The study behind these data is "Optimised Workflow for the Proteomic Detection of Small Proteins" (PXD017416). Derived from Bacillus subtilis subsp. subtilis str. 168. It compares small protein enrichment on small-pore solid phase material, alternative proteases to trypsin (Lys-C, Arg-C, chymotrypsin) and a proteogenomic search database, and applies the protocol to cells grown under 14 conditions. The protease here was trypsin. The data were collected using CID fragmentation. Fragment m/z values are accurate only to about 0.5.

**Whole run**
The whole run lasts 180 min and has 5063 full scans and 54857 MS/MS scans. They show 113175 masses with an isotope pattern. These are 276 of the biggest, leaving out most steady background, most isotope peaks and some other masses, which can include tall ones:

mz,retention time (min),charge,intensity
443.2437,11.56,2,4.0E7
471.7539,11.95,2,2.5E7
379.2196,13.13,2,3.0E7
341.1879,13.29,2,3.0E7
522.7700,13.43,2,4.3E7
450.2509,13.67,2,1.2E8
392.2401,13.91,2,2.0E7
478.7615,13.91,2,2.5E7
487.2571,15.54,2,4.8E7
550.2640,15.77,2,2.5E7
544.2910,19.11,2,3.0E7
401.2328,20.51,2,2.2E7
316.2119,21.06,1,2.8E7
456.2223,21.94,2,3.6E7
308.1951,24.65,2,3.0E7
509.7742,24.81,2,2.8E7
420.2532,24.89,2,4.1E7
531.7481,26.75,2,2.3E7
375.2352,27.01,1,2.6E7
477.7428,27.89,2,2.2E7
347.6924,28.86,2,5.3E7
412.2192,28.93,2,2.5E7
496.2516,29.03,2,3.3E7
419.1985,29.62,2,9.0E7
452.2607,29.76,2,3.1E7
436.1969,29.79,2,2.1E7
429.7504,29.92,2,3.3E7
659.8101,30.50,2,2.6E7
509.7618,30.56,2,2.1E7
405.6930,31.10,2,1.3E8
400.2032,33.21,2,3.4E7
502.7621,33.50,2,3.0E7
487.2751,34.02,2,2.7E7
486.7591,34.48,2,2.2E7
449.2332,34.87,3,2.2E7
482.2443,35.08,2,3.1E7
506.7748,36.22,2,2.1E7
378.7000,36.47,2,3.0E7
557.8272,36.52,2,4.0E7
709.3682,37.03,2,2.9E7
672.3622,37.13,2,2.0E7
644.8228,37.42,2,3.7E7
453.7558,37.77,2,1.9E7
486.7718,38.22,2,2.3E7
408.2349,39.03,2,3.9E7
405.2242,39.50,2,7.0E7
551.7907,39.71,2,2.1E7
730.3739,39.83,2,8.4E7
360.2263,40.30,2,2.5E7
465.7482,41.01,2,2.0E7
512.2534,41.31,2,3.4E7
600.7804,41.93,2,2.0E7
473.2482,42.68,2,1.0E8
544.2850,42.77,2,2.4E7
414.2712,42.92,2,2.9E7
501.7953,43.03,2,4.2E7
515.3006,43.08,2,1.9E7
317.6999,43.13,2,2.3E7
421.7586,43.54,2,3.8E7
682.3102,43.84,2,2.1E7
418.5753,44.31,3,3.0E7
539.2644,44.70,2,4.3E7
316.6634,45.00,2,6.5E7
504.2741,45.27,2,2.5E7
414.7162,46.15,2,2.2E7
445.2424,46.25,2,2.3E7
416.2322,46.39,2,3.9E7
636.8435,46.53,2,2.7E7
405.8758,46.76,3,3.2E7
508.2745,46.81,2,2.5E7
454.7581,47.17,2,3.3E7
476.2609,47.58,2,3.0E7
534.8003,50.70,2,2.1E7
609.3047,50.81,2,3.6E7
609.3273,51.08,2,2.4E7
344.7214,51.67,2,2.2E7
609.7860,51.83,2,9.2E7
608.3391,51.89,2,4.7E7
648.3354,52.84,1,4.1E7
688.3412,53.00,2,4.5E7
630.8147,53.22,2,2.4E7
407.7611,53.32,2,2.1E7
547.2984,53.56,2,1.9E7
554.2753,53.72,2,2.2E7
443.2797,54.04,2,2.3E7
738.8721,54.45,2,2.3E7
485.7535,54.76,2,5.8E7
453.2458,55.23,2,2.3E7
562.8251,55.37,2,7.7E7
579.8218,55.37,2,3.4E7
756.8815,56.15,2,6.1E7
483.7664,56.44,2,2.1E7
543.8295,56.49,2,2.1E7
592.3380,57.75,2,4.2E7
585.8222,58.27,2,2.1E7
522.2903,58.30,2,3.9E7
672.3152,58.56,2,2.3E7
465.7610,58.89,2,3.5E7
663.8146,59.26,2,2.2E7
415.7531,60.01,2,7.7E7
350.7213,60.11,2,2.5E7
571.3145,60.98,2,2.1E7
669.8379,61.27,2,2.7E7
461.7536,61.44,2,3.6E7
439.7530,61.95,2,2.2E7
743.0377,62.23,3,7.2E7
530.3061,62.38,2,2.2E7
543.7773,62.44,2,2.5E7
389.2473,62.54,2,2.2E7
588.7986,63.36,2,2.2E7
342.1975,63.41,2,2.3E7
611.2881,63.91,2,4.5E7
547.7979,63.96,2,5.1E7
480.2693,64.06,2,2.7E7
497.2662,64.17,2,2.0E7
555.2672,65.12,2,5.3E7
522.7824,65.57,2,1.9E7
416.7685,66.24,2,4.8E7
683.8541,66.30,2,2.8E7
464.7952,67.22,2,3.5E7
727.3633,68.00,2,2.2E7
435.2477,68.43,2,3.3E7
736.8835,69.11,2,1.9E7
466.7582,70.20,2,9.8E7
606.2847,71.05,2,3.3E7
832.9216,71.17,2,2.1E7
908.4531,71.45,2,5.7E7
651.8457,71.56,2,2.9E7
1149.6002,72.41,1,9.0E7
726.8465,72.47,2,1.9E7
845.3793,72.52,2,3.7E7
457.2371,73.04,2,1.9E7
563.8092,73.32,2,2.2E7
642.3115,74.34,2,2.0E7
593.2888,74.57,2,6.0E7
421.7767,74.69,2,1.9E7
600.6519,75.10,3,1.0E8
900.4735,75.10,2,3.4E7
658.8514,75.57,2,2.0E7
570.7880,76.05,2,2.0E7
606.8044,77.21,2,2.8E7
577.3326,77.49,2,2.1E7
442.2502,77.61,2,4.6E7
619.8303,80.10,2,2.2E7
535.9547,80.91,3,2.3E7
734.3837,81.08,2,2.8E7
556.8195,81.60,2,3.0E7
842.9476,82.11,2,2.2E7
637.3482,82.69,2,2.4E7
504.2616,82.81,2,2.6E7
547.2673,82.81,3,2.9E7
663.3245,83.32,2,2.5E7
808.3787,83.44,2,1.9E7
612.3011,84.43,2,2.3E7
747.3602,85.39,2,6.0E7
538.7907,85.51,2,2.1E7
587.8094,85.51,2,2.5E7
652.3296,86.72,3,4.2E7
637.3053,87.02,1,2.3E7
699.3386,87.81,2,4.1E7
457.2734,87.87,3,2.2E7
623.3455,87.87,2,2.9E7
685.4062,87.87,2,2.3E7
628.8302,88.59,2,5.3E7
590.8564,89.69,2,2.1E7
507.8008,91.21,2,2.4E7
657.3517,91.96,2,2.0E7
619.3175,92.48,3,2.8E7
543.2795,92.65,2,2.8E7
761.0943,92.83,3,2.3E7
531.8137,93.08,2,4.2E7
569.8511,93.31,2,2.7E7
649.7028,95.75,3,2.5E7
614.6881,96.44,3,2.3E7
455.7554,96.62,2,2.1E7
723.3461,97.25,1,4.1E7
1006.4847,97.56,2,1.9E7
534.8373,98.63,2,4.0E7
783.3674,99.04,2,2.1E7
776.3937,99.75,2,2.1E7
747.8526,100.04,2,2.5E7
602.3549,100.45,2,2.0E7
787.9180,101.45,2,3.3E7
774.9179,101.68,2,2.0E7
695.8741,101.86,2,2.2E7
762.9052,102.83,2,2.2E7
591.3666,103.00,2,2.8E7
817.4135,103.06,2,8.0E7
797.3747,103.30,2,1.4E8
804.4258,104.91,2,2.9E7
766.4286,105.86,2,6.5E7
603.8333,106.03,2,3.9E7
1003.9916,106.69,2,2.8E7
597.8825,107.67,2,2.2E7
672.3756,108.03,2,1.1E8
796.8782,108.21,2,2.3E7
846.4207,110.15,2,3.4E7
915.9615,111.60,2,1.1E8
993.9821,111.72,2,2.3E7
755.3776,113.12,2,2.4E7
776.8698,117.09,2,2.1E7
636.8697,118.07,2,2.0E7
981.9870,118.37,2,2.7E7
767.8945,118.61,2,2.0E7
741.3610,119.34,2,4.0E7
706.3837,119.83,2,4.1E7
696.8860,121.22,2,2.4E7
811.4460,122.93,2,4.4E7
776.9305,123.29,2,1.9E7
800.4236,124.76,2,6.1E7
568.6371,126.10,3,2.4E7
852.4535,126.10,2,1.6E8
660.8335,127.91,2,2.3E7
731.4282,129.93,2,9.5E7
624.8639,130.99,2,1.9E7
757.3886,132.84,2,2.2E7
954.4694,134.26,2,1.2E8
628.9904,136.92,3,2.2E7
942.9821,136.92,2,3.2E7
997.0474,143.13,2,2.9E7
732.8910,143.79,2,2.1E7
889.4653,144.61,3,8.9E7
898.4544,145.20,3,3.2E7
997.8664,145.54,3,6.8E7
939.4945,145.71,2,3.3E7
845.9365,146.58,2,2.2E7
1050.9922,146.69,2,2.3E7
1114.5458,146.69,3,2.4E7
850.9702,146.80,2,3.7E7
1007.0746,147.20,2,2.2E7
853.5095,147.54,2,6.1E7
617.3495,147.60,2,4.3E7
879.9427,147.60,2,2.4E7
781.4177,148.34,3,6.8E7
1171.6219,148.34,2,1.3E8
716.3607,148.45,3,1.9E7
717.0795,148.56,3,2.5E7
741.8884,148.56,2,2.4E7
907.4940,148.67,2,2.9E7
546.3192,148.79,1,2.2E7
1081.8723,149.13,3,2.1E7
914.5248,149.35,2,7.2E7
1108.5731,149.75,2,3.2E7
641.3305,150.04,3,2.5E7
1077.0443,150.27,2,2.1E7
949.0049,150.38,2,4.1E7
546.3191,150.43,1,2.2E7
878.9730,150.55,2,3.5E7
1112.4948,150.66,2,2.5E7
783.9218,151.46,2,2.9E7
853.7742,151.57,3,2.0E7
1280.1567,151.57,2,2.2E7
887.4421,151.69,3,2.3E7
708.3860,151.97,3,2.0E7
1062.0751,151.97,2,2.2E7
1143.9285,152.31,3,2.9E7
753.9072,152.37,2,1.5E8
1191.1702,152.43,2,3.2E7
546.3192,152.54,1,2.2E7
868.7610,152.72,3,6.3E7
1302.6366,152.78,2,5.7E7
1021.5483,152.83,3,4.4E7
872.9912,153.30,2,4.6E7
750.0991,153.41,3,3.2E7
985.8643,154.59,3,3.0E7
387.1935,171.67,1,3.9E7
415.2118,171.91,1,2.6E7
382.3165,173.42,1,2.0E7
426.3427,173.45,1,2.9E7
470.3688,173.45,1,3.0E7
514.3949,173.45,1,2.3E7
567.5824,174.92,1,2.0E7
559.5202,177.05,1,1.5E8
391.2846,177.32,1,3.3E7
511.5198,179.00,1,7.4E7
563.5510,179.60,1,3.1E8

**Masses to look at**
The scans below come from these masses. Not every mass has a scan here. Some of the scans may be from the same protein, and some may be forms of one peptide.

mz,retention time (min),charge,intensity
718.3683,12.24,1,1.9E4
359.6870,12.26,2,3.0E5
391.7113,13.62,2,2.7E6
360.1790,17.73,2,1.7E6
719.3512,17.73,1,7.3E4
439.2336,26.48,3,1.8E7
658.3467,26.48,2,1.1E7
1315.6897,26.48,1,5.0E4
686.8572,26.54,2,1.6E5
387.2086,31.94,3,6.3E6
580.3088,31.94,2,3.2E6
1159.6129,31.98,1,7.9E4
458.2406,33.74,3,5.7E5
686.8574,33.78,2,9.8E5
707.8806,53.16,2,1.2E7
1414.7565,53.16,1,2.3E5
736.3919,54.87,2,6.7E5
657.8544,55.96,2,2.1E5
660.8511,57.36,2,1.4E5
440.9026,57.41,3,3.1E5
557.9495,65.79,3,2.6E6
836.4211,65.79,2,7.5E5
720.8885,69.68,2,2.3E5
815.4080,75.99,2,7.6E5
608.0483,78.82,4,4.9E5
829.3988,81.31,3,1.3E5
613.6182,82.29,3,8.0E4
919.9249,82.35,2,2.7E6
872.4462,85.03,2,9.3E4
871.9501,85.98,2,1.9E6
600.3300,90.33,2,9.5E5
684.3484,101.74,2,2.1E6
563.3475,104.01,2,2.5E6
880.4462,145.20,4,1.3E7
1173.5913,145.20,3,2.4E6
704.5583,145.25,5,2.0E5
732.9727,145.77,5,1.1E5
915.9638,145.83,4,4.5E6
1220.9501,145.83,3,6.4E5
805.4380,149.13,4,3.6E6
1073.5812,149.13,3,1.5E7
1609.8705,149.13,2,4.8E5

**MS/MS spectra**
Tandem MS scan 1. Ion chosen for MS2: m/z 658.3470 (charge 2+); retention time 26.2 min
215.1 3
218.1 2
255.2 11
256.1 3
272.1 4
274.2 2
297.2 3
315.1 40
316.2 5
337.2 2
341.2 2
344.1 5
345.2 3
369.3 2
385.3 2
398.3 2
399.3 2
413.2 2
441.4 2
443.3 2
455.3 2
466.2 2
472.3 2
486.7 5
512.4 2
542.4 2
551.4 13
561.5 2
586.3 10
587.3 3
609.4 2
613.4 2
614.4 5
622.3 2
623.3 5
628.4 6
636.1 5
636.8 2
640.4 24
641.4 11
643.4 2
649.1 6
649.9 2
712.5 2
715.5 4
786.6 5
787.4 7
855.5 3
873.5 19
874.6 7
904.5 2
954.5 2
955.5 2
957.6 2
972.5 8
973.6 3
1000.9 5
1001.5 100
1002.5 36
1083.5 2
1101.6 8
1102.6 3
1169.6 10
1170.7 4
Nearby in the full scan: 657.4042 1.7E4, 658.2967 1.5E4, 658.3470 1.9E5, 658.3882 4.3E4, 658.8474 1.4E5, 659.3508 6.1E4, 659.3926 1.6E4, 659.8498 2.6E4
Interpretation: TIEVSAERDPAK 0.99
From: Glyceraldehyde-3-phosphate dehydrogenase 1 (gapA, P09124)
Annotation: 215.1 [b2] | 218.1 [y2] | 297.2 [y3-H2O] | 315.1 [y3] | 344.1 [b3] | 512.4 [b5-H2O] | 551.4 [y10++] | 586.3 [y5] | 587.3 [y5 isotope] | 715.5 [y6] | 786.6 [y7] | 855.5 [y8-H2O] | 873.5 [y8] | 874.6 [y8 isotope] | 954.5 [y9-H2O] | 972.5 [y9] | 1001.5 [b9] | 1002.5 [b9 isotope] | 1101.6 [y10] | 1102.6 [y10 isotope] | 1169.6 [b11] | 1170.7 [b11 isotope]

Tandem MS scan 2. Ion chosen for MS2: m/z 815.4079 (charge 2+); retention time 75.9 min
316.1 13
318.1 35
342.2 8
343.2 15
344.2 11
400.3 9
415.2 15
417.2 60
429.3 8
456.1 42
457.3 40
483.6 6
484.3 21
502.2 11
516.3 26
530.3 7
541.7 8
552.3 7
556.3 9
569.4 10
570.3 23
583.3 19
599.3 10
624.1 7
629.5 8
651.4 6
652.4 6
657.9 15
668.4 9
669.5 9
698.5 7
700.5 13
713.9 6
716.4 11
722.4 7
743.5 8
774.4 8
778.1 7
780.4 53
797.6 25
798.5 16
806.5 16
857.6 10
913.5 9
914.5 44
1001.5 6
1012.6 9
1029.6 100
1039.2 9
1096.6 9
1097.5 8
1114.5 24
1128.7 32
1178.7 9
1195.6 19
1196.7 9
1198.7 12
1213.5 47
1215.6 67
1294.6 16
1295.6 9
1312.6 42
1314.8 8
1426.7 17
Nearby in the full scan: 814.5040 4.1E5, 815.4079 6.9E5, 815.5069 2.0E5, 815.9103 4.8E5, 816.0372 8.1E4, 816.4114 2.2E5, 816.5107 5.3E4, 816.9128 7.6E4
Interpretation: DAEVSVDGNNLVVNGK 0.99
From: Glyceraldehyde-3-phosphate dehydrogenase 1 (gapA, P09124)
Annotation: 316.1 [b3] | 318.1 [y3] | 400.3 [y4-NH3] | 415.2 [b4] | 417.2 [y4] | 429.3 [y8++] | 484.3 [b5-H2O] | 502.2 [b5] | 516.3 [y5] | 583.3 [b6-H2O] | 599.3 [y12-H2O++] | 629.5 [y6] | 657.9 [y13++] | 698.5 [b7-H2O] | 716.4 [b7] | 722.4 [y14++] | 743.5 [y7] | 806.5 [p-H2O++] | 857.6 [y8] | 914.5 [y9] | 1001.5 [b10] | 1029.6 [y10] | 1114.5 [b11] | 1128.7 [y11] | 1195.6 [b12-H2O] | 1196.7 [b12-H2O isotope] | 1198.7 [y12-NH3] | 1213.5 [b12] | 1215.6 [y12] | 1294.6 [b13-H2O] | 1312.6 [b13] | 1314.8 [y13] | 1426.7 [b14]

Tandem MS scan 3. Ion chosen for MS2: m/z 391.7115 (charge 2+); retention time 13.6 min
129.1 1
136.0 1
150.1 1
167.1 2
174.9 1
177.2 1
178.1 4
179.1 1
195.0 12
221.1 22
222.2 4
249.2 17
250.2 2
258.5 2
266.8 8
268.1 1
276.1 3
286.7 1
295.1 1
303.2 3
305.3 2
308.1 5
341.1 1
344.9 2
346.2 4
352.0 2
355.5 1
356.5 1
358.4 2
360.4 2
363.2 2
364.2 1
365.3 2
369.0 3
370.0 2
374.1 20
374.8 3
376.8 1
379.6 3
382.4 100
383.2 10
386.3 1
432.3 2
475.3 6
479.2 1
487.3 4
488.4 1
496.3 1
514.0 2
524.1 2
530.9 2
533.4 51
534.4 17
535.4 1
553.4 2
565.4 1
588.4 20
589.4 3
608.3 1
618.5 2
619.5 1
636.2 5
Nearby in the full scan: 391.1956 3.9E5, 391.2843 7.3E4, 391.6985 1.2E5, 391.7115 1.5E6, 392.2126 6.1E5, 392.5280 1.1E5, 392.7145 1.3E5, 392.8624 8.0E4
Interpretation: [+57.0215]-HLEAGAK 0.40; else [+57.0215]-HIEAGAK 0.40; else H[+57.0215]LEAGAK 0.10
From: Glyceraldehyde-3-phosphate dehydrogenase 1 (gapA, P09124) (or a close relative)
Annotation (top candidate): 195.0 [b1] | 308.1 [b2] | 346.2 [y4] | 382.4 [p-H2O++] | 475.3 [y5] | 588.4 [y6] | 589.4 [y6 isotope] | 636.2 [b6]

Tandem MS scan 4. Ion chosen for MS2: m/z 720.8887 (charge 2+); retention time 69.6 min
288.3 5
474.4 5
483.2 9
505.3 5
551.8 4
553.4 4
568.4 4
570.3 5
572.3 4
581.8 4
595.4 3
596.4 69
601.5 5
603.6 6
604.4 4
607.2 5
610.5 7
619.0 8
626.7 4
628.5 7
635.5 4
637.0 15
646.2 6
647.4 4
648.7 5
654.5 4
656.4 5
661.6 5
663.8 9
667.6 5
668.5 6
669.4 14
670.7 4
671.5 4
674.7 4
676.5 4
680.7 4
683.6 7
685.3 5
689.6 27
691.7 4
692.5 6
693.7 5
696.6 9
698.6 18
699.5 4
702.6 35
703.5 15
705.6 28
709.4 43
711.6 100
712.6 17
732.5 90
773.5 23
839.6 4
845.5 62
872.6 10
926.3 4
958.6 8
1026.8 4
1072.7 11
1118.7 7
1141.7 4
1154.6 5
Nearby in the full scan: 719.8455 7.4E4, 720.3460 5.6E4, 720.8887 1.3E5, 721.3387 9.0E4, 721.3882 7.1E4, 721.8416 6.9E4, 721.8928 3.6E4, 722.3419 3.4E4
Interpretation: [+26.0157]-AAAENIIPTSTGAAK 0.85
From: Glyceraldehyde-3-phosphate dehydrogenase 1 (gapA, P09124)
Annotation: 483.2 [b5] | 568.4 [a6] | 596.4 [b6] | 601.5 [y12++] | 635.5 [y7] | 637.0 [y13++] | 692.5 [b7-NH3] | 709.4 [b7] | 711.6 [p-H2O++] | 732.5 [y8] | 845.5 [y9] | 958.6 [y10] | 1072.7 [y11]

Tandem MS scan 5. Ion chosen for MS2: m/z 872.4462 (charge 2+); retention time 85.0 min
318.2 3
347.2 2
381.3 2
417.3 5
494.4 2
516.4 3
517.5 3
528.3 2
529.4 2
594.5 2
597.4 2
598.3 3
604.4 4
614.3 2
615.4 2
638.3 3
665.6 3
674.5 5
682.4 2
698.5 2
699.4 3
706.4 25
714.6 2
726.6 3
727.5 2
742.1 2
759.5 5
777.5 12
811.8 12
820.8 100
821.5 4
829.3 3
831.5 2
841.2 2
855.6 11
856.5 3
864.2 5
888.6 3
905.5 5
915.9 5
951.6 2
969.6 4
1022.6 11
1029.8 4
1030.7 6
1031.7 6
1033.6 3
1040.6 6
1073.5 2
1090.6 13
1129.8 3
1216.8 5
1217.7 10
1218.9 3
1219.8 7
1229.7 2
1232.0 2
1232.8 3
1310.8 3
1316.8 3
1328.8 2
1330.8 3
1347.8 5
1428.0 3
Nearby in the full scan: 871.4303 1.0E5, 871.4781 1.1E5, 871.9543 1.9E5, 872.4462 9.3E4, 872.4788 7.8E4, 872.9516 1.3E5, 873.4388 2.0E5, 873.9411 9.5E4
Interpretation: LDAEVSVDGNN[+0.9840]LVVNGK 0.35; else LDAEVSVDGN[+0.9840]NLVVNGK 0.30
From: Glyceraldehyde-3-phosphate dehydrogenase 1 (gapA, P09124), if the peptide is right
Annotation (top candidate): 318.2 [y3] | 417.3 [y4] | 516.4 [y5] | 528.3 [b5] | 597.4 [b6-H2O] | 714.6 [b7] | 726.6 [y7-H2O] | 1030.7 [y10] | 1129.8 [y11] | 1216.8 [y12] | 1310.8 [b13-NH3] | 1428.0 [y14-NH3]

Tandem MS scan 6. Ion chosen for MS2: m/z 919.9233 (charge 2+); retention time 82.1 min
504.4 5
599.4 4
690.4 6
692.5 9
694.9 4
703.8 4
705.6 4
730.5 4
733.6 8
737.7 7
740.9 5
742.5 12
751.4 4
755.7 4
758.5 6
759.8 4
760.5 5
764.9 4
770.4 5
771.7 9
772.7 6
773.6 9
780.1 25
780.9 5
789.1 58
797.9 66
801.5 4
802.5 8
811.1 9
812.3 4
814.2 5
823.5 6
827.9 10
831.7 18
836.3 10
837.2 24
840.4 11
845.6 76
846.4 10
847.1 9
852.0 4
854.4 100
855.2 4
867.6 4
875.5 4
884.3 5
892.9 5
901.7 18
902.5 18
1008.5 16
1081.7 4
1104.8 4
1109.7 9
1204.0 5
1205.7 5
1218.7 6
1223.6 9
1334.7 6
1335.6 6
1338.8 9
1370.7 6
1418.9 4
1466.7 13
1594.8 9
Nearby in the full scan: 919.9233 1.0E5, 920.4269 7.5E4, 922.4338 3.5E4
Interpretation: GMMTTVHSYTNDQQIL 0.99
From: Glyceraldehyde-3-phosphate dehydrogenase 1 (gapA, P09124)
Annotation: 504.4 [b5-H2O] | 599.4 [y5-NH3] | 758.5 [b7] | 760.5 [y13++] | 789.1 [b14-H2O++] | 797.9 [b14++] | 831.7 [y7] | 845.6 [b8] | 846.4 [b8 isotope] | 854.4 [b15++] | 1008.5 [b9] | 1109.7 [b10] | 1205.7 [b11-H2O] | 1218.7 [y10] | 1223.6 [b11] | 1338.8 [b12] | 1418.9 [y12] | 1466.7 [b13] | 1594.8 [b14]

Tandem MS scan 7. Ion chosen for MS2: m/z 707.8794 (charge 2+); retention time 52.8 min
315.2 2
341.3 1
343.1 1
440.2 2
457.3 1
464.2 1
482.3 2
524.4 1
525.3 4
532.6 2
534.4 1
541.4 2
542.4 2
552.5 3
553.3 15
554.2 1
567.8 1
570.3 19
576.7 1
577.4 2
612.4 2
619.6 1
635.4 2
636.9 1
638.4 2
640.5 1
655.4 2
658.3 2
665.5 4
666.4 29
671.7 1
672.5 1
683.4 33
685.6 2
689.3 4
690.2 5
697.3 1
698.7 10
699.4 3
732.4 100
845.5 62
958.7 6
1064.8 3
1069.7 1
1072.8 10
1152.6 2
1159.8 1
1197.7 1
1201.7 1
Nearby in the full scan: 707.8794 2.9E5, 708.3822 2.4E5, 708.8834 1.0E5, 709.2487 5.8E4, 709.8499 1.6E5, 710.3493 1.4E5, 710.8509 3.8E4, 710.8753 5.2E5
Relative to scan 4, the neutral mass is about 26.02 Da lighter. Shared peaks include that scan's y8, y9, y10 and y11. Shifted by that mass: that scan's b6 to 570.3, b7 to 683.4.
Interpretation: AAAENIIPTSTGAAK 0.99
From: Glyceraldehyde-3-phosphate dehydrogenase 1 (gapA, P09124)
Annotation: 440.2 [b5-NH3] | 552.5 [b6-H2O] | 553.3 [b6-NH3] | 554.2 [b6-NH3 isotope] | 570.3 [b6] | 655.4 [a7] | 665.5 [b7-H2O] | 666.4 [b7-NH3] | 683.4 [b7] | 698.7 [p-H2O++] | 732.4 [y8] | 845.5 [y9] | 958.7 [y10] | 1072.8 [y11]

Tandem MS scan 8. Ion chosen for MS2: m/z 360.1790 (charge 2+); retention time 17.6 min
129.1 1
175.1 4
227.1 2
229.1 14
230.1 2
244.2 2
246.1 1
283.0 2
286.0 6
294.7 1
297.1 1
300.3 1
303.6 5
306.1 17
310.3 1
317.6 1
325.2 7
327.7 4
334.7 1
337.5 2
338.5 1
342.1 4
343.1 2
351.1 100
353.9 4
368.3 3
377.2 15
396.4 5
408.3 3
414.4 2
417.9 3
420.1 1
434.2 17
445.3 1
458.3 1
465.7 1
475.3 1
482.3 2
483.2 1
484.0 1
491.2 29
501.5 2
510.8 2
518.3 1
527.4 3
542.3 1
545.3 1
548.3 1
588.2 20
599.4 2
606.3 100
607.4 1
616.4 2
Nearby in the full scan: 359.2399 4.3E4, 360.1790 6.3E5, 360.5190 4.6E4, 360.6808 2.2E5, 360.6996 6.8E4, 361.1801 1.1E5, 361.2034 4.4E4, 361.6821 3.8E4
Interpretation: LN[+0.9840]GGAMR 0.99
From: Glyceraldehyde-3-phosphate dehydrogenase 1 (gapA, P09124)
Annotation: 175.1 [y1] | 229.1 [b2] | 286.0 [b3] | 303.6 [y6++] | 306.1 [y2] | 325.2 [b4-H2O] | 351.1 [p-H2O++] | 377.2 [y3] | 434.2 [y4] | 491.2 [y5] | 527.4 [b6-H2O] | 588.2 [y6-H2O] | 606.3 [y6] | 607.4 [y6 isotope]

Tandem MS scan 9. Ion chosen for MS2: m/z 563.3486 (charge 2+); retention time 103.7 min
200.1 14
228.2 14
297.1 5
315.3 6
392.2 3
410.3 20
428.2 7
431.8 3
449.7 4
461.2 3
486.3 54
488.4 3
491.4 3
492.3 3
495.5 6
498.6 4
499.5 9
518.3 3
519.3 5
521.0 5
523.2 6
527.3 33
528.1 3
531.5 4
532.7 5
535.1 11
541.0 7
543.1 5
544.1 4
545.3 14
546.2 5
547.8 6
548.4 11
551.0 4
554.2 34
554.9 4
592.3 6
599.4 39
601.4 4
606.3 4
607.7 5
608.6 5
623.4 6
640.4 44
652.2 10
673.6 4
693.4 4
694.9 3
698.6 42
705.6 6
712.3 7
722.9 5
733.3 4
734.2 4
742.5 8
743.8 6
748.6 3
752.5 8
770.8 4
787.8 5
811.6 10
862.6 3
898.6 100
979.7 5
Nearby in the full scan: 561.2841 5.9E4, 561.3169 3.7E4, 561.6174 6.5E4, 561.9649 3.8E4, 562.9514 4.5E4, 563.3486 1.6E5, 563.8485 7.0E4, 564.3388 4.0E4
Interpretation: [+57.0215]-AVSLVLPELK 0.65
From: Glyceraldehyde-3-phosphate dehydrogenase 1 (gapA, P09124), if the peptide is right
Annotation: 200.1 [a2] | 228.2 [b2] | 297.1 [b3-H2O] | 315.3 [b3] | 410.3 [b4-H2O] | 428.2 [b4] | 486.3 [y4] | 499.5 [y9++ or a5] | 527.3 [b5] | 528.1 [b5 isotope] | 554.2 [p-H2O++] | 599.4 [y5] | 640.4 [b6] | 698.6 [y6] | 811.6 [y7] | 898.6 [y8]

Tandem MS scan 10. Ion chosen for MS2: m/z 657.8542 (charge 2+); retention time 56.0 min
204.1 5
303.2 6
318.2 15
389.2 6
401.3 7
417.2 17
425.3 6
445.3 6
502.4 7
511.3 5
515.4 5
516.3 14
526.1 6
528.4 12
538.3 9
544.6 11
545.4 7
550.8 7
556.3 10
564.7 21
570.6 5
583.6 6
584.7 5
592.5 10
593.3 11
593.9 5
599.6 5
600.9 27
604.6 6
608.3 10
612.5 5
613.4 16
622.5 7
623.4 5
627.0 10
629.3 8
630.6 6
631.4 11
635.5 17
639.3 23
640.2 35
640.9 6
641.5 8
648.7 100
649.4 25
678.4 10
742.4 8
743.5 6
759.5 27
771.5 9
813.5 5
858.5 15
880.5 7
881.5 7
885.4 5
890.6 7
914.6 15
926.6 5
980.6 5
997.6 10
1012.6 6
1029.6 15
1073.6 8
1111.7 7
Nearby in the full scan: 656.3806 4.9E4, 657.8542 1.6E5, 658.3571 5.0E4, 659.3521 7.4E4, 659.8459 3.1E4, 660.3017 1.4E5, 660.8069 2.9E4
Compared with scan 2, this peptide measures about 315.11 Da lighter. Shared peaks include that scan's y3, y4, y5, y6, y9 and y10. Moved by the same mass: scan 2's b7 to 401.3 (b4 here), b13 to 997.6 (b10 here).
Interpretation: VSVDGNNLVVNGK 0.99
From: Glyceraldehyde-3-phosphate dehydrogenase 1 (gapA, P09124)
Annotation: 204.1 [y2] | 318.2 [y3] | 401.3 [b4] | 417.2 [y4] | 515.4 [y10++] | 516.3 [y5] | 608.3 [y12++] | 629.3 [y6] | 648.7 [p-H2O++] | 771.5 [a8] | 880.5 [b9-H2O] | 914.6 [y9] | 980.6 [b10-NH3] | 997.6 [b10] | 1012.6 [y10-NH3] | 1029.6 [y10]

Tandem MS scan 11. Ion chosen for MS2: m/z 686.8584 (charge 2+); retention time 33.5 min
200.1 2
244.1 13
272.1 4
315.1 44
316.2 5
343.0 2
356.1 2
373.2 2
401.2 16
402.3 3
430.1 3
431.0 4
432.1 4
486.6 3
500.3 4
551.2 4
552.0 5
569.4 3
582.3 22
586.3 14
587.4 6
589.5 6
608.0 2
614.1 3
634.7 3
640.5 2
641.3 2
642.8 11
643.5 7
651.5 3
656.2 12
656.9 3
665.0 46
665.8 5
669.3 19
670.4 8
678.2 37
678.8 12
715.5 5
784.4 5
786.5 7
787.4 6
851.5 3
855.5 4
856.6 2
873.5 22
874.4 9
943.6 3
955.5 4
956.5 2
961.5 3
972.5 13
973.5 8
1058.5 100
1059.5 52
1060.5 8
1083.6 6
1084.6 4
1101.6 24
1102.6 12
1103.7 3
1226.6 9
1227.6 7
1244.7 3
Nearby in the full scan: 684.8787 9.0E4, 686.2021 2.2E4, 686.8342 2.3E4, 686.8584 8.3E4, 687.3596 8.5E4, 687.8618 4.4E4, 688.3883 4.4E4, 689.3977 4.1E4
Against scan 1, the neutral mass is about 57.02 Da heavier. The peaks in common include scan 1's y3, y5, y6, y7, y8, y9 and y10. Moved by the same mass: that scan's b2 to 272.1, b3 to 401.2, b9 to 1058.5, b11 to 1226.6.
Interpretation: [+57.0215]-TIEVSAERDPAK 0.85
From: Glyceraldehyde-3-phosphate dehydrogenase 1 (gapA, P09124)
Annotation: 200.1 [y2-H2O] | 244.1 [a2] | 272.1 [b2] | 315.1 [y3] | 373.2 [a3] | 401.2 [b3] | 402.3 [b3 isotope] | 430.1 [y4] | 500.3 [b4] | 586.3 [y5] | 608.0 [y11++] | 640.5 [b6-H2O] | 678.2 [p-H2O++] | 678.8 [p-NH3++] | 715.5 [y6] | 786.5 [y7] | 787.4 [b7] | 855.5 [y8-H2O] | 856.6 [y8-H2O isotope] | 873.5 [y8] | 874.4 [y8 isotope] | 943.6 [b8] | 955.5 [y9-NH3] | 956.5 [y9-NH3 isotope] | 972.5 [y9] | 973.5 [y9 isotope] | 1058.5 [b9] | 1059.5 [b9 isotope] | 1083.6 [y10-H2O] | 1101.6 [y10] | 1102.6 [y10 isotope] | 1226.6 [b11] | 1227.6 [b11 isotope]

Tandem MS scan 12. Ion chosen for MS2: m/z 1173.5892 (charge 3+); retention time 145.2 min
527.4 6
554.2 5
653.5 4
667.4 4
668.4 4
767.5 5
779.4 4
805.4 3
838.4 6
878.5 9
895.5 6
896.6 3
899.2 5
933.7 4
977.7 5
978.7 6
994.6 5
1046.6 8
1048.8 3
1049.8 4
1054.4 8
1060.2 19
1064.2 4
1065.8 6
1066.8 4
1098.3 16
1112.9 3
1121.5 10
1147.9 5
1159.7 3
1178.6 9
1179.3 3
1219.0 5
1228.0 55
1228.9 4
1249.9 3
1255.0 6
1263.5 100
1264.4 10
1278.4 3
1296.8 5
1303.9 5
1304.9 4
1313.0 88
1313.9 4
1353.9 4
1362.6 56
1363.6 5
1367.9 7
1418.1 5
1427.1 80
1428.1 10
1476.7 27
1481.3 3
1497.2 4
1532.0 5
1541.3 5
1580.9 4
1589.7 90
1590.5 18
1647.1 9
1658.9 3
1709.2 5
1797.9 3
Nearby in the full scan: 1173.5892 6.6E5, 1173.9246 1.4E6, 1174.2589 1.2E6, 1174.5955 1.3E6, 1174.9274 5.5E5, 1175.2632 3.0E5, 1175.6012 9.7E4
Interpretation: LNNPEVEVVAVNDLTDANMLAHLLQYDSVHGK 0.99
From: Glyceraldehyde-3-phosphate dehydrogenase 1 (gapA, P09124)
Annotation: 527.4 [y5] | 667.4 [b6] | 779.4 [b7-NH3] | 805.4 [y7] | 878.5 [b8-NH3] | 895.5 [b8] | 896.6 [b8 isotope] | 899.2 [y16++] | 994.6 [b9] | 1046.6 [y9] | 1060.2 [y29+++] | 1065.8 [b10] | 1066.8 [b10 isotope] | 1098.3 [y30+++] | 1121.5 [y20++] | 1159.7 [y10] | 1228.0 [y22++] | 1263.5 [y23++] | 1296.8 [y11] | 1313.0 [y24++] | 1362.6 [y25++] | 1367.9 [y12] | 1427.1 [y26++] | 1476.7 [y27++] | 1589.7 [b29++ or y29++]

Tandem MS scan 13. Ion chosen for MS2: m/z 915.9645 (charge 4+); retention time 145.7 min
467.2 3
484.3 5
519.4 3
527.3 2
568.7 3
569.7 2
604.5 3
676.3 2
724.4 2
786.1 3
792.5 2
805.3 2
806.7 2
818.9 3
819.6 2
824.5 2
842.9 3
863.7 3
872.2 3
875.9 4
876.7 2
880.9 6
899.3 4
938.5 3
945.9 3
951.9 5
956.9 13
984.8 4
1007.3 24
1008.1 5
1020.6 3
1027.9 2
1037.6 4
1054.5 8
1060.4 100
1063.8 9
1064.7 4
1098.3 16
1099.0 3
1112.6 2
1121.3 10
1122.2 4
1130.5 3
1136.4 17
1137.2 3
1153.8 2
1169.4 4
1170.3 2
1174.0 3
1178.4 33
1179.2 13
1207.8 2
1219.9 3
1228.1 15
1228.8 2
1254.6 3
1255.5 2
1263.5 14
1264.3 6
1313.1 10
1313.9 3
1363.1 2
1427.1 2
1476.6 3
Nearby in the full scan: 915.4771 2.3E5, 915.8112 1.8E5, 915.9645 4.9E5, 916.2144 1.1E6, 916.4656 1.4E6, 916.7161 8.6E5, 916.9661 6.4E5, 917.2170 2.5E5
Compared with scan 12, the neutral mass is about 142.08 Da heavier. Recurring here: that scan's y5, y20++, y22++, y23++, y24++, y27++ and y30+++. Shifted by that mass: that scan's b8 to 1037.6 (b10 here), b10 to 1207.8 (b12 here).
Interpretation: AALNNPEVEVVAVNDLTDANMLAHLLQYDSVHGK 0.99
From: Glyceraldehyde-3-phosphate dehydrogenase 1 (gapA, P09124)
Annotation: 484.3 [b5] | 527.3 [y5] | 792.5 [b8-NH3] | 938.5 [b9] | 956.9 [y17++] | 1007.3 [y18++] | 1020.6 [b10-NH3] | 1037.6 [b10] | 1063.8 [y19++] | 1098.3 [y30+++] | 1121.3 [y20++] | 1136.4 [y31+++ or b11] | 1178.4 [y21++] | 1207.8 [b12] | 1228.1 [y22++] | 1263.5 [y23++] | 1313.1 [y24++] | 1476.6 [y27++]

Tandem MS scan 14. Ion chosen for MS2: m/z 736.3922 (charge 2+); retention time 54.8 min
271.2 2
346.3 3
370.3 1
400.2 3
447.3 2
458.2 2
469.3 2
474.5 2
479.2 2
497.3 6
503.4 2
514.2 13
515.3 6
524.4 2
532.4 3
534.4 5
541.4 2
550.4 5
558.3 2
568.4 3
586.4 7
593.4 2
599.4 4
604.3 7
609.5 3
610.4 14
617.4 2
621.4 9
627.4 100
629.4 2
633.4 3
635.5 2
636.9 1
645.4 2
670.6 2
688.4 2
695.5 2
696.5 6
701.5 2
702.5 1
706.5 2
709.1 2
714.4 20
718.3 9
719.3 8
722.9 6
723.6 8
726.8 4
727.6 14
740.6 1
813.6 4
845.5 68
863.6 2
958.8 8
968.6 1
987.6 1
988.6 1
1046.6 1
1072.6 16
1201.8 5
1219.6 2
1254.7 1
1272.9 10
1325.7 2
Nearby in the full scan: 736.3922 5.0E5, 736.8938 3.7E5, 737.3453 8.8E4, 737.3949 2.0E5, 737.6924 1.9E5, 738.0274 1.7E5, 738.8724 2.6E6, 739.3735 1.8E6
Against scan 7, this peptide measures about 57.03 Da heavier. Recurring here: that scan's y9, y10 and y11. Moved by the same mass: that scan's b6 to 627.4.
Interpretation: [+57.0215]-AAAENIIPTSTGAAK 0.70
From: Glyceraldehyde-3-phosphate dehydrogenase 1 (gapA, P09124), if the peptide is right
Annotation: 346.3 [y4] | 400.2 [b4] | 447.3 [y5] | 497.3 [b5-NH3] | 514.2 [b5] | 534.4 [y6] | 599.4 [a6] | 609.5 [b6-H2O] | 610.4 [b6-NH3] | 617.4 [y7-H2O] | 627.4 [b6] | 714.4 [y8-H2O] | 727.6 [p-H2O++] | 845.5 [y9] | 958.8 [y10] | 1072.6 [y11] | 1201.8 [y12] | 1272.9 [y13]

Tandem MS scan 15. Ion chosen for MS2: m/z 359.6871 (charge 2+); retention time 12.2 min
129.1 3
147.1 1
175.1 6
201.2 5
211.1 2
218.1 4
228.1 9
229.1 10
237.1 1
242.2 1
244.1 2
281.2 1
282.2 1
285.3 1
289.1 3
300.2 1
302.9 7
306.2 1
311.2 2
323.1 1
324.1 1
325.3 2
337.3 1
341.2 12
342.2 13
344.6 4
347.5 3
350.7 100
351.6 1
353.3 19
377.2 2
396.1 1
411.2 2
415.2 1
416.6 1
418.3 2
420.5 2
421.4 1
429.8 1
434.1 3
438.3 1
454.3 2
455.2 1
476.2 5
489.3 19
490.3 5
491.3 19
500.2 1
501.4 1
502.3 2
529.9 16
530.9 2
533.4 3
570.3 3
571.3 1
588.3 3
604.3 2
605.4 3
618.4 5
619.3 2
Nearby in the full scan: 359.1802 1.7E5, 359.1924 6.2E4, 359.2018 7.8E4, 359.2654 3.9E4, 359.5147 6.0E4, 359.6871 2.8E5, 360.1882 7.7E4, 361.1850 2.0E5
Compared with scan 8, this peptide measures about 0.98 Da lighter. Shared peaks include scan 8's y1, y4 and y5.
Interpretation: LNGGAMR 0.99
From: Glyceraldehyde-3-phosphate dehydrogenase 1 (gapA, P09124)
Annotation: 175.1 [y1] | 211.1 [b2-NH3] | 228.1 [b2] | 289.1 [y2-NH3] | 342.2 [b4] | 350.7 [p-H2O++] | 434.1 [y4] | 491.3 [y5] | 588.3 [y6-NH3] | 605.4 [y6]

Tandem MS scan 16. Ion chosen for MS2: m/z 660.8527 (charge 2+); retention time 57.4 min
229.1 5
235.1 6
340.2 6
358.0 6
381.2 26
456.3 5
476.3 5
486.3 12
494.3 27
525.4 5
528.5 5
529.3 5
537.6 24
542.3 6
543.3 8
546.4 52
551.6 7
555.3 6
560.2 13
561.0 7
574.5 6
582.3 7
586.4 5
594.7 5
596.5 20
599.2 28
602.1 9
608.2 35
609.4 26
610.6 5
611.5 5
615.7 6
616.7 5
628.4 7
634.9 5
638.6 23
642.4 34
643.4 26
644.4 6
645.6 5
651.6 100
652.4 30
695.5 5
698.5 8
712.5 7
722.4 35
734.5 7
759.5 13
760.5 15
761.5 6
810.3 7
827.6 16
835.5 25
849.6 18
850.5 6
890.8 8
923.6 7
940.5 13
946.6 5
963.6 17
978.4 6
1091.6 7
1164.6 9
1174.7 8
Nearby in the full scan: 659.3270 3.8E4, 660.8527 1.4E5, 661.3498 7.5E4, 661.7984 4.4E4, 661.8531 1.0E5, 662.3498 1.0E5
Interpretation: NDQQILDLPHK 0.90
From: Glyceraldehyde-3-phosphate dehydrogenase 1 (gapA, P09124)
Annotation: 340.2 [b3-H2O] | 358.0 [b3] | 381.2 [y3] | 476.3 [y4-H2O] | 486.3 [b4] | 494.3 [y4] | 546.4 [y9++] | 582.3 [b5-NH3] | 599.2 [b5] | 651.6 [p-H2O++] | 695.5 [b6-NH3] | 712.5 [b6] | 722.4 [y6] | 810.3 [b7-NH3] | 835.5 [y7] | 923.6 [b8-NH3] | 940.5 [b8] | 946.6 [y8-NH3] | 963.6 [y8] | 1091.6 [y9] | 1174.7 [b10]

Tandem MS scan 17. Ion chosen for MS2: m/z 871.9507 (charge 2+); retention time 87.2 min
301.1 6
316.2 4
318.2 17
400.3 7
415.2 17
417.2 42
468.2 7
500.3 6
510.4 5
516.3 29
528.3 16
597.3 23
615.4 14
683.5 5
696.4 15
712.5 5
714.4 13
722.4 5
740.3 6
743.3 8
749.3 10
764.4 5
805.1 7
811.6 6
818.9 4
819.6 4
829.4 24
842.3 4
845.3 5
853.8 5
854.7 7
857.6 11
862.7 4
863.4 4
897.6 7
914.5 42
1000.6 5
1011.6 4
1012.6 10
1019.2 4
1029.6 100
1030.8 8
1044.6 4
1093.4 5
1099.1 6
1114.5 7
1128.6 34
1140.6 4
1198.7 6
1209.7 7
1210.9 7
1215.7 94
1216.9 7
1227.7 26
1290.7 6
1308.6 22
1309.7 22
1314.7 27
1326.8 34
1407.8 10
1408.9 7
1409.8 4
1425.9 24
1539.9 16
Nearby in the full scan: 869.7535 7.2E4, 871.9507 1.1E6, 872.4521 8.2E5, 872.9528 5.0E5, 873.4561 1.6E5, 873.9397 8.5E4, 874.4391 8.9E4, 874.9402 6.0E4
Compared with scan 2, the neutral mass is about 113.09 Da heavier. Shared peaks include scan 2's y5, y8, y9, y10, y11, y12, y13 and y14++. Moved by the same mass: scan 2's b4 to 528.3 (b5 here), b5 to 615.4 (b6 here), b7 to 829.4 (b8 here), b10 to 1114.5 (b11 here), b11 to 1227.7 (b12 here).
Interpretation: LDAEVSVDGNNLVVNGK 0.99
From: Glyceraldehyde-3-phosphate dehydrogenase 1 (gapA, P09124)
Annotation: 301.1 [y3-NH3] | 318.2 [y3] | 400.3 [y4-NH3] | 417.2 [y4] | 500.3 [a5] | 510.4 [b5-H2O] | 516.3 [y5] | 528.3 [b5] | 597.3 [b6-H2O] | 615.4 [b6] | 696.4 [b7-H2O] | 714.4 [b7] | 722.4 [y14++] | 811.6 [b8-H2O] | 829.4 [b8] | 857.6 [y8] | 897.6 [y9-NH3] | 914.5 [y9] | 1000.6 [b10] | 1011.6 [y10-H2O] | 1012.6 [y10-NH3] | 1029.6 [y10] | 1030.8 [y10 isotope] | 1114.5 [b11] | 1128.6 [y11] | 1198.7 [y12-NH3] | 1209.7 [b12-H2O] | 1215.7 [y12] | 1216.9 [y12 isotope] | 1227.7 [b12] | 1308.6 [b13-H2O] | 1309.7 [b13-NH3] | 1314.7 [y13] | 1326.8 [b13] | 1407.8 [b14-H2O] | 1408.9 [b14-H2O isotope] | 1425.9 [b14 or y14-H2O] | 1539.9 [b15]

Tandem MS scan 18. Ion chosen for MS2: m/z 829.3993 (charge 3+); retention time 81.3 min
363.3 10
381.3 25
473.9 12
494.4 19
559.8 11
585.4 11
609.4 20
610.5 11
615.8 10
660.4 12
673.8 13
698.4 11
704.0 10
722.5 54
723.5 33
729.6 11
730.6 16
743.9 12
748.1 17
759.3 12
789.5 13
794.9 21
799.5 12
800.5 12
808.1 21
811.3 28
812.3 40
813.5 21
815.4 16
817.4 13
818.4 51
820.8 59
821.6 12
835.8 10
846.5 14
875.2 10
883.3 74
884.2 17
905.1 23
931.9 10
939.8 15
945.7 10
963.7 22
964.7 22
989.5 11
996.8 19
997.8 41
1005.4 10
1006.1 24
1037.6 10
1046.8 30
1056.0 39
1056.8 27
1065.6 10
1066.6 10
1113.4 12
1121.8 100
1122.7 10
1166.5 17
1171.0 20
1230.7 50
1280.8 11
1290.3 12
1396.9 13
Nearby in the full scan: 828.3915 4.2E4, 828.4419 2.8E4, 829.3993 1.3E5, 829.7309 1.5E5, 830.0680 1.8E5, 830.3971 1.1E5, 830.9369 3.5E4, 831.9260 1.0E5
Against scan 16, this peptide measures about 1165.49 Da heavier. Shared peaks include that scan's y3, y4, y6 and y8.
Interpretation: [+57.0215]-GMMTTVHSYTNDQQILDLPHK 0.65
From: Glyceraldehyde-3-phosphate dehydrogenase 1 (gapA, P09124), if the peptide is right
Annotation: 363.3 [y3-H2O] | 381.3 [y3] | 494.4 [y4] | 609.4 [y5] | 660.4 [b6-H2O] | 698.4 [b12++] | 722.5 [y6] | 748.1 [y19+++] | 815.4 [b7] | 817.4 [b14-H2O++] | 883.3 [b15++] | 905.1 [y15++] | 939.8 [b16++] | 945.7 [y16-H2O++ or y8-H2O] | 963.7 [y8] | 1005.4 [y17++] | 1056.0 [y18++] | 1065.6 [b9] | 1166.5 [b10] | 1280.8 [b11]

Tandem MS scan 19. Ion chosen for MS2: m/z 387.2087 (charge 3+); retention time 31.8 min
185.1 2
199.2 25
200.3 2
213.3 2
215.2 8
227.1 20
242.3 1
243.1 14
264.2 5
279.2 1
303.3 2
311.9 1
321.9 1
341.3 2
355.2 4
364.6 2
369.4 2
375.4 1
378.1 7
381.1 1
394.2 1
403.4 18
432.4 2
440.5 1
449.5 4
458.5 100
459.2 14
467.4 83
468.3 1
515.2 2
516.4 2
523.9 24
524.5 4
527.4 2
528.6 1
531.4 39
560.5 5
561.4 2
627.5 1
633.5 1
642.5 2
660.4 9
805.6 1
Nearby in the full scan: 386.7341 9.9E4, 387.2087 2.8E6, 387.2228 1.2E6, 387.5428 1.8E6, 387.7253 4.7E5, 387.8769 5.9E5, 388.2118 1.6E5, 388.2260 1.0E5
Interpretation: LLQYDSVHGK 0.99
From: Glyceraldehyde-3-phosphate dehydrogenase 1 (gapA, P09124)
Annotation: 199.2 [a2] | 227.1 [b2] | 264.2 [y5++] | 355.2 [b3] | 403.4 [y7++] | 458.5 [y8-H2O++ or y8-NH3++] | 467.4 [y8++] | 523.9 [y9++] | 642.5 [y6]

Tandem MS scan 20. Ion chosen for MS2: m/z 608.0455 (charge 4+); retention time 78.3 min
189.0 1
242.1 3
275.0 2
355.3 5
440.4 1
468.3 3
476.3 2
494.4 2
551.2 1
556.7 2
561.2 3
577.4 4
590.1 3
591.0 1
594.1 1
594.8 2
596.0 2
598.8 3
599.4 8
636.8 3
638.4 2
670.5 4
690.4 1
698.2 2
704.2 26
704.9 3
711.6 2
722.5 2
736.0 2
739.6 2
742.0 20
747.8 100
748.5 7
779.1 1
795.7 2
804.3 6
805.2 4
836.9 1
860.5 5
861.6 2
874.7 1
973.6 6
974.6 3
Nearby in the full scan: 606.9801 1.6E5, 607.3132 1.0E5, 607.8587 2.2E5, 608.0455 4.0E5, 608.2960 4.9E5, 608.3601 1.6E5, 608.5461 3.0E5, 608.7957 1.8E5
Interpretation: GMMTTVHSYTNDQQILDLPHK 0.90
From: Glyceraldehyde-3-phosphate dehydrogenase 1 (gapA, P09124)
Annotation: 636.8 [y16+++] | 704.2 [y18+++] | 711.6 [y12++] | 722.5 [y6] | 742.0 [y19-H2O+++] | 747.8 [y19+++]

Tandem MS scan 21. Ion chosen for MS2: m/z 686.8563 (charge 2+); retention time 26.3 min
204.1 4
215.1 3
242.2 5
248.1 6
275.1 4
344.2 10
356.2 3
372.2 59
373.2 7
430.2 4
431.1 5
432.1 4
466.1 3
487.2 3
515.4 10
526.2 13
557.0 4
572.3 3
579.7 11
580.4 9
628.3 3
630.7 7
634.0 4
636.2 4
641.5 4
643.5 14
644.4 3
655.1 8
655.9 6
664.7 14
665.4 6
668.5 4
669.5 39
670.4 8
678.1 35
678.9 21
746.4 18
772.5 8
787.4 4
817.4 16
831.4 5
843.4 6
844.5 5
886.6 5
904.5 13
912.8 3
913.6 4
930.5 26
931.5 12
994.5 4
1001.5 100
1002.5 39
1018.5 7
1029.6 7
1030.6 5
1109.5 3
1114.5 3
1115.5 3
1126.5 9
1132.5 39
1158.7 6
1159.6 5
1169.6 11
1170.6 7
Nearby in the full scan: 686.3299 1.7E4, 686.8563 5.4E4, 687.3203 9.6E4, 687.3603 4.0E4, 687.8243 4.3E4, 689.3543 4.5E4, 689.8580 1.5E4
Interpretation: no reliable match

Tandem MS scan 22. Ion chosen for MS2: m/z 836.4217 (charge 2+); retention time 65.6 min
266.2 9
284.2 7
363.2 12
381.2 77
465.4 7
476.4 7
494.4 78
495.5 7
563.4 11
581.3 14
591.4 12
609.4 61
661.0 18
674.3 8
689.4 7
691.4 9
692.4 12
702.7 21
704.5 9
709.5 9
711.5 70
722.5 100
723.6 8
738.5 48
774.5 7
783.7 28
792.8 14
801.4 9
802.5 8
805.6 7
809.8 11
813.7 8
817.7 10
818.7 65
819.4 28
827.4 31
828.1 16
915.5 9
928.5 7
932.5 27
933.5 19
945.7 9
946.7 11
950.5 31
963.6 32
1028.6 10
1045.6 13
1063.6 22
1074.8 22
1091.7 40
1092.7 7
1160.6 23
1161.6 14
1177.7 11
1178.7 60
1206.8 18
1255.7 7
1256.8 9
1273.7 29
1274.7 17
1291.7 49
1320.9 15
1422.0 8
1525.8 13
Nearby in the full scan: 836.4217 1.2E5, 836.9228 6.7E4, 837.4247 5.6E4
Compared with scan 16, this peptide measures about 351.14 Da heavier. The peaks in common include that scan's y3, y4, y6, y8 and y9. Shifted by that mass: scan 16's b3 to 709.5 (b6 here), b5 to 950.5 (b8 here), b6 to 1063.6 (b9 here), b8 to 1291.7 (b11 here), b10 to 1525.8 (b13 here).
Interpretation: SYTNDQQILDLPHK 0.99
From: Glyceraldehyde-3-phosphate dehydrogenase 1 (gapA, P09124)
Annotation: 266.2 [y2-H2O] | 284.2 [y2] | 363.2 [y3-H2O] | 381.2 [y3] | 476.4 [y4-H2O] | 494.4 [y4] | 495.5 [y4 isotope] | 563.4 [b5-H2O] | 581.3 [b5] | 591.4 [y5-H2O] | 609.4 [y5] | 661.0 [y11++] | 691.4 [b6-H2O] | 692.4 [b6-NH3] | 704.5 [y6-H2O] | 709.5 [b6] | 711.5 [y12++] | 722.5 [y6] | 723.6 [y6 isotope] | 819.4 [b7-H2O] | 827.4 [p-H2O++] | 932.5 [b8-H2O] | 933.5 [b8-H2O isotope] | 946.7 [y8-NH3] | 950.5 [b8] | 963.6 [y8] | 1045.6 [b9-H2O] | 1063.6 [b9] | 1091.7 [y9] | 1092.7 [y9 isotope] | 1160.6 [b10-H2O] | 1161.6 [b10-H2O isotope] | 1178.7 [b10] | 1206.8 [y10] | 1273.7 [b11-H2O] | 1291.7 [b11] | 1525.8 [b13]

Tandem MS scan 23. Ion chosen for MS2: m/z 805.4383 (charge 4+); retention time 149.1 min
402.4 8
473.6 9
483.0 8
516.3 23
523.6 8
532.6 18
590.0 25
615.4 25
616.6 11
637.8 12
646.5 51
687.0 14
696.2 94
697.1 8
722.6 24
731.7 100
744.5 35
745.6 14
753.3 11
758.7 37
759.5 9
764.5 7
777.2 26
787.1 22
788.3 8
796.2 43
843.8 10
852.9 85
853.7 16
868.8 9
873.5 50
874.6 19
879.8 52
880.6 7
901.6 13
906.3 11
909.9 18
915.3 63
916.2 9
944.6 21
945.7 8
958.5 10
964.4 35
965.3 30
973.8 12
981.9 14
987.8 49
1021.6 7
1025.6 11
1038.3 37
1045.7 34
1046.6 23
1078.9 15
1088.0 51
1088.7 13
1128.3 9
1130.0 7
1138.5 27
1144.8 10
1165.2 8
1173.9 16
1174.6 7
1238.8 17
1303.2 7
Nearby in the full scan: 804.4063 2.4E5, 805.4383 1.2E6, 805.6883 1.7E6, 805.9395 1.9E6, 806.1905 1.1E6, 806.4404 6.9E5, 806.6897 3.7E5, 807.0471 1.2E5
Interpretation: RVPTPNVSLVDLVAELNQEVTAEEVNAALK 0.99
From: Glyceraldehyde-3-phosphate dehydrogenase 1 (gapA, P09124)
Annotation: 402.4 [y4] | 483.0 [b9++] | 516.3 [y5] | 523.6 [y10++ or b10-H2O++] | 532.6 [b10++] | 590.0 [b11++] | 615.4 [y6] | 616.6 [y6 isotope] | 646.5 [b12++] | 696.2 [b13++] | 731.7 [b14++] | 744.5 [y7] | 745.6 [y7 isotope] | 758.7 [y14++] | 764.5 [b7] | 787.1 [b15-H2O++] | 796.2 [b15++] | 852.9 [b16++] | 873.5 [y8] | 874.6 [y8 isotope] | 879.8 [y16++] | 909.9 [b17++] | 915.3 [y17++] | 944.6 [y9] | 945.7 [y9 isotope] | 964.4 [y18++] | 973.8 [b18++] | 1038.3 [b19++] | 1045.7 [y10] | 1078.9 [y20++ or b20-H2O++] | 1088.0 [b20++] | 1128.3 [y21++] | 1138.5 [b21++] | 1144.8 [y11] | 1173.9 [b22++]

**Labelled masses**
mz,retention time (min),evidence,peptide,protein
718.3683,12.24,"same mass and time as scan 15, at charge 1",LNGGAMR,gapA
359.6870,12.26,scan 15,LNGGAMR,gapA
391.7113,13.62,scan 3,[+57.0215]-HLEAGAK (site uncertain),gapA (or a close relative)
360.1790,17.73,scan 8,LN[+0.9840]GGAMR,gapA
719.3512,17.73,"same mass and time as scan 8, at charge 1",LN[+0.9840]GGAMR,gapA
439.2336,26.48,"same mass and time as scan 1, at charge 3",TIEVSAERDPAK,gapA
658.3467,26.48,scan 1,TIEVSAERDPAK,gapA
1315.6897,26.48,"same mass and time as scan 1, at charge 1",TIEVSAERDPAK,gapA
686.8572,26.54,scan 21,unassigned,-
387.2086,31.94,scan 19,LLQYDSVHGK,gapA
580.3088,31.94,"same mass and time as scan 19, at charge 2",LLQYDSVHGK,gapA
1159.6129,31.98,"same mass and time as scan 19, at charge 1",LLQYDSVHGK,gapA
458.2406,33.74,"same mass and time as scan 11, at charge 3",[+57.0215]-TIEVSAERDPAK,gapA
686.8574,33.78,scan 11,[+57.0215]-TIEVSAERDPAK,gapA
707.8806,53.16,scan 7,AAAENIIPTSTGAAK,gapA
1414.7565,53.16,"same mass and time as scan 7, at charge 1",AAAENIIPTSTGAAK,gapA
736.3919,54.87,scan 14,[+57.0215]-AAAENIIPTSTGAAK (uncertain),"gapA, if the peptide is right"
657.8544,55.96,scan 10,VSVDGNNLVVNGK,gapA
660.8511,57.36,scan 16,NDQQILDLPHK,gapA
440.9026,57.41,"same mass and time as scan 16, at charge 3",NDQQILDLPHK,gapA
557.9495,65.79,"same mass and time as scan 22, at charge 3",SYTNDQQILDLPHK,gapA
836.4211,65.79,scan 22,SYTNDQQILDLPHK,gapA
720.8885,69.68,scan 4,[+26.0157]-AAAENIIPTSTGAAK,gapA
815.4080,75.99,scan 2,DAEVSVDGNNLVVNGK,gapA
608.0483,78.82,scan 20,GMMTTVHSYTNDQQILDLPHK,gapA
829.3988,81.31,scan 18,[+57.0215]-GMMTTVHSYTNDQQILDLPHK (uncertain),"gapA, if the peptide is right"
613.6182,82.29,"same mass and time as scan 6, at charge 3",GMMTTVHSYTNDQQIL,gapA
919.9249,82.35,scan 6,GMMTTVHSYTNDQQIL,gapA
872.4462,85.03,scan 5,LDAEVSVDGNN[+0.9840]LVVNGK (only a guess),"gapA, if the peptide is right"
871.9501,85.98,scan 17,LDAEVSVDGNNLVVNGK,gapA
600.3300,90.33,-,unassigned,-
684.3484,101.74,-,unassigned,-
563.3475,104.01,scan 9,[+57.0215]-AVSLVLPELK (uncertain),"gapA, if the peptide is right"
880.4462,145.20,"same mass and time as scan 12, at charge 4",LNNPEVEVVAVNDLTDANMLAHLLQYDSVHGK,gapA
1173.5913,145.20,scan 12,LNNPEVEVVAVNDLTDANMLAHLLQYDSVHGK,gapA
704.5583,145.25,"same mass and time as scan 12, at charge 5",LNNPEVEVVAVNDLTDANMLAHLLQYDSVHGK,gapA
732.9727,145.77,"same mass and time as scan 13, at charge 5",AALNNPEVEVVAVNDLTDANMLAHLLQYDSVHGK,gapA
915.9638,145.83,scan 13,AALNNPEVEVVAVNDLTDANMLAHLLQYDSVHGK,gapA
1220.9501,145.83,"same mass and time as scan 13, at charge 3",AALNNPEVEVVAVNDLTDANMLAHLLQYDSVHGK,gapA
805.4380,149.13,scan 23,RVPTPNVSLVDLVAELNQEVTAEEVNAALK,gapA
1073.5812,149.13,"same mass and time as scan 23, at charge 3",RVPTPNVSLVDLVAELNQEVTAEEVNAALK,gapA
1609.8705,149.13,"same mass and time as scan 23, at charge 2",RVPTPNVSLVDLVAELNQEVTAEEVNAALK,gapA

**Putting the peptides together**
- Scans 1, 2, 3, 4, 6, 7, 8, 10, 11, 12, 13, 15, 16, 17, 19, 20, 22 and 23: 15 peptides of Glyceraldehyde-3-phosphate dehydrogenase 1 (gapA, P09124). These scans cover residues 20-82, 109-115, 173-193, 200-214 and 227-262 of its 335 residues. 1 of the peptides could also come from a close relative. Scans 5, 9, 14 and 18 may belong here too.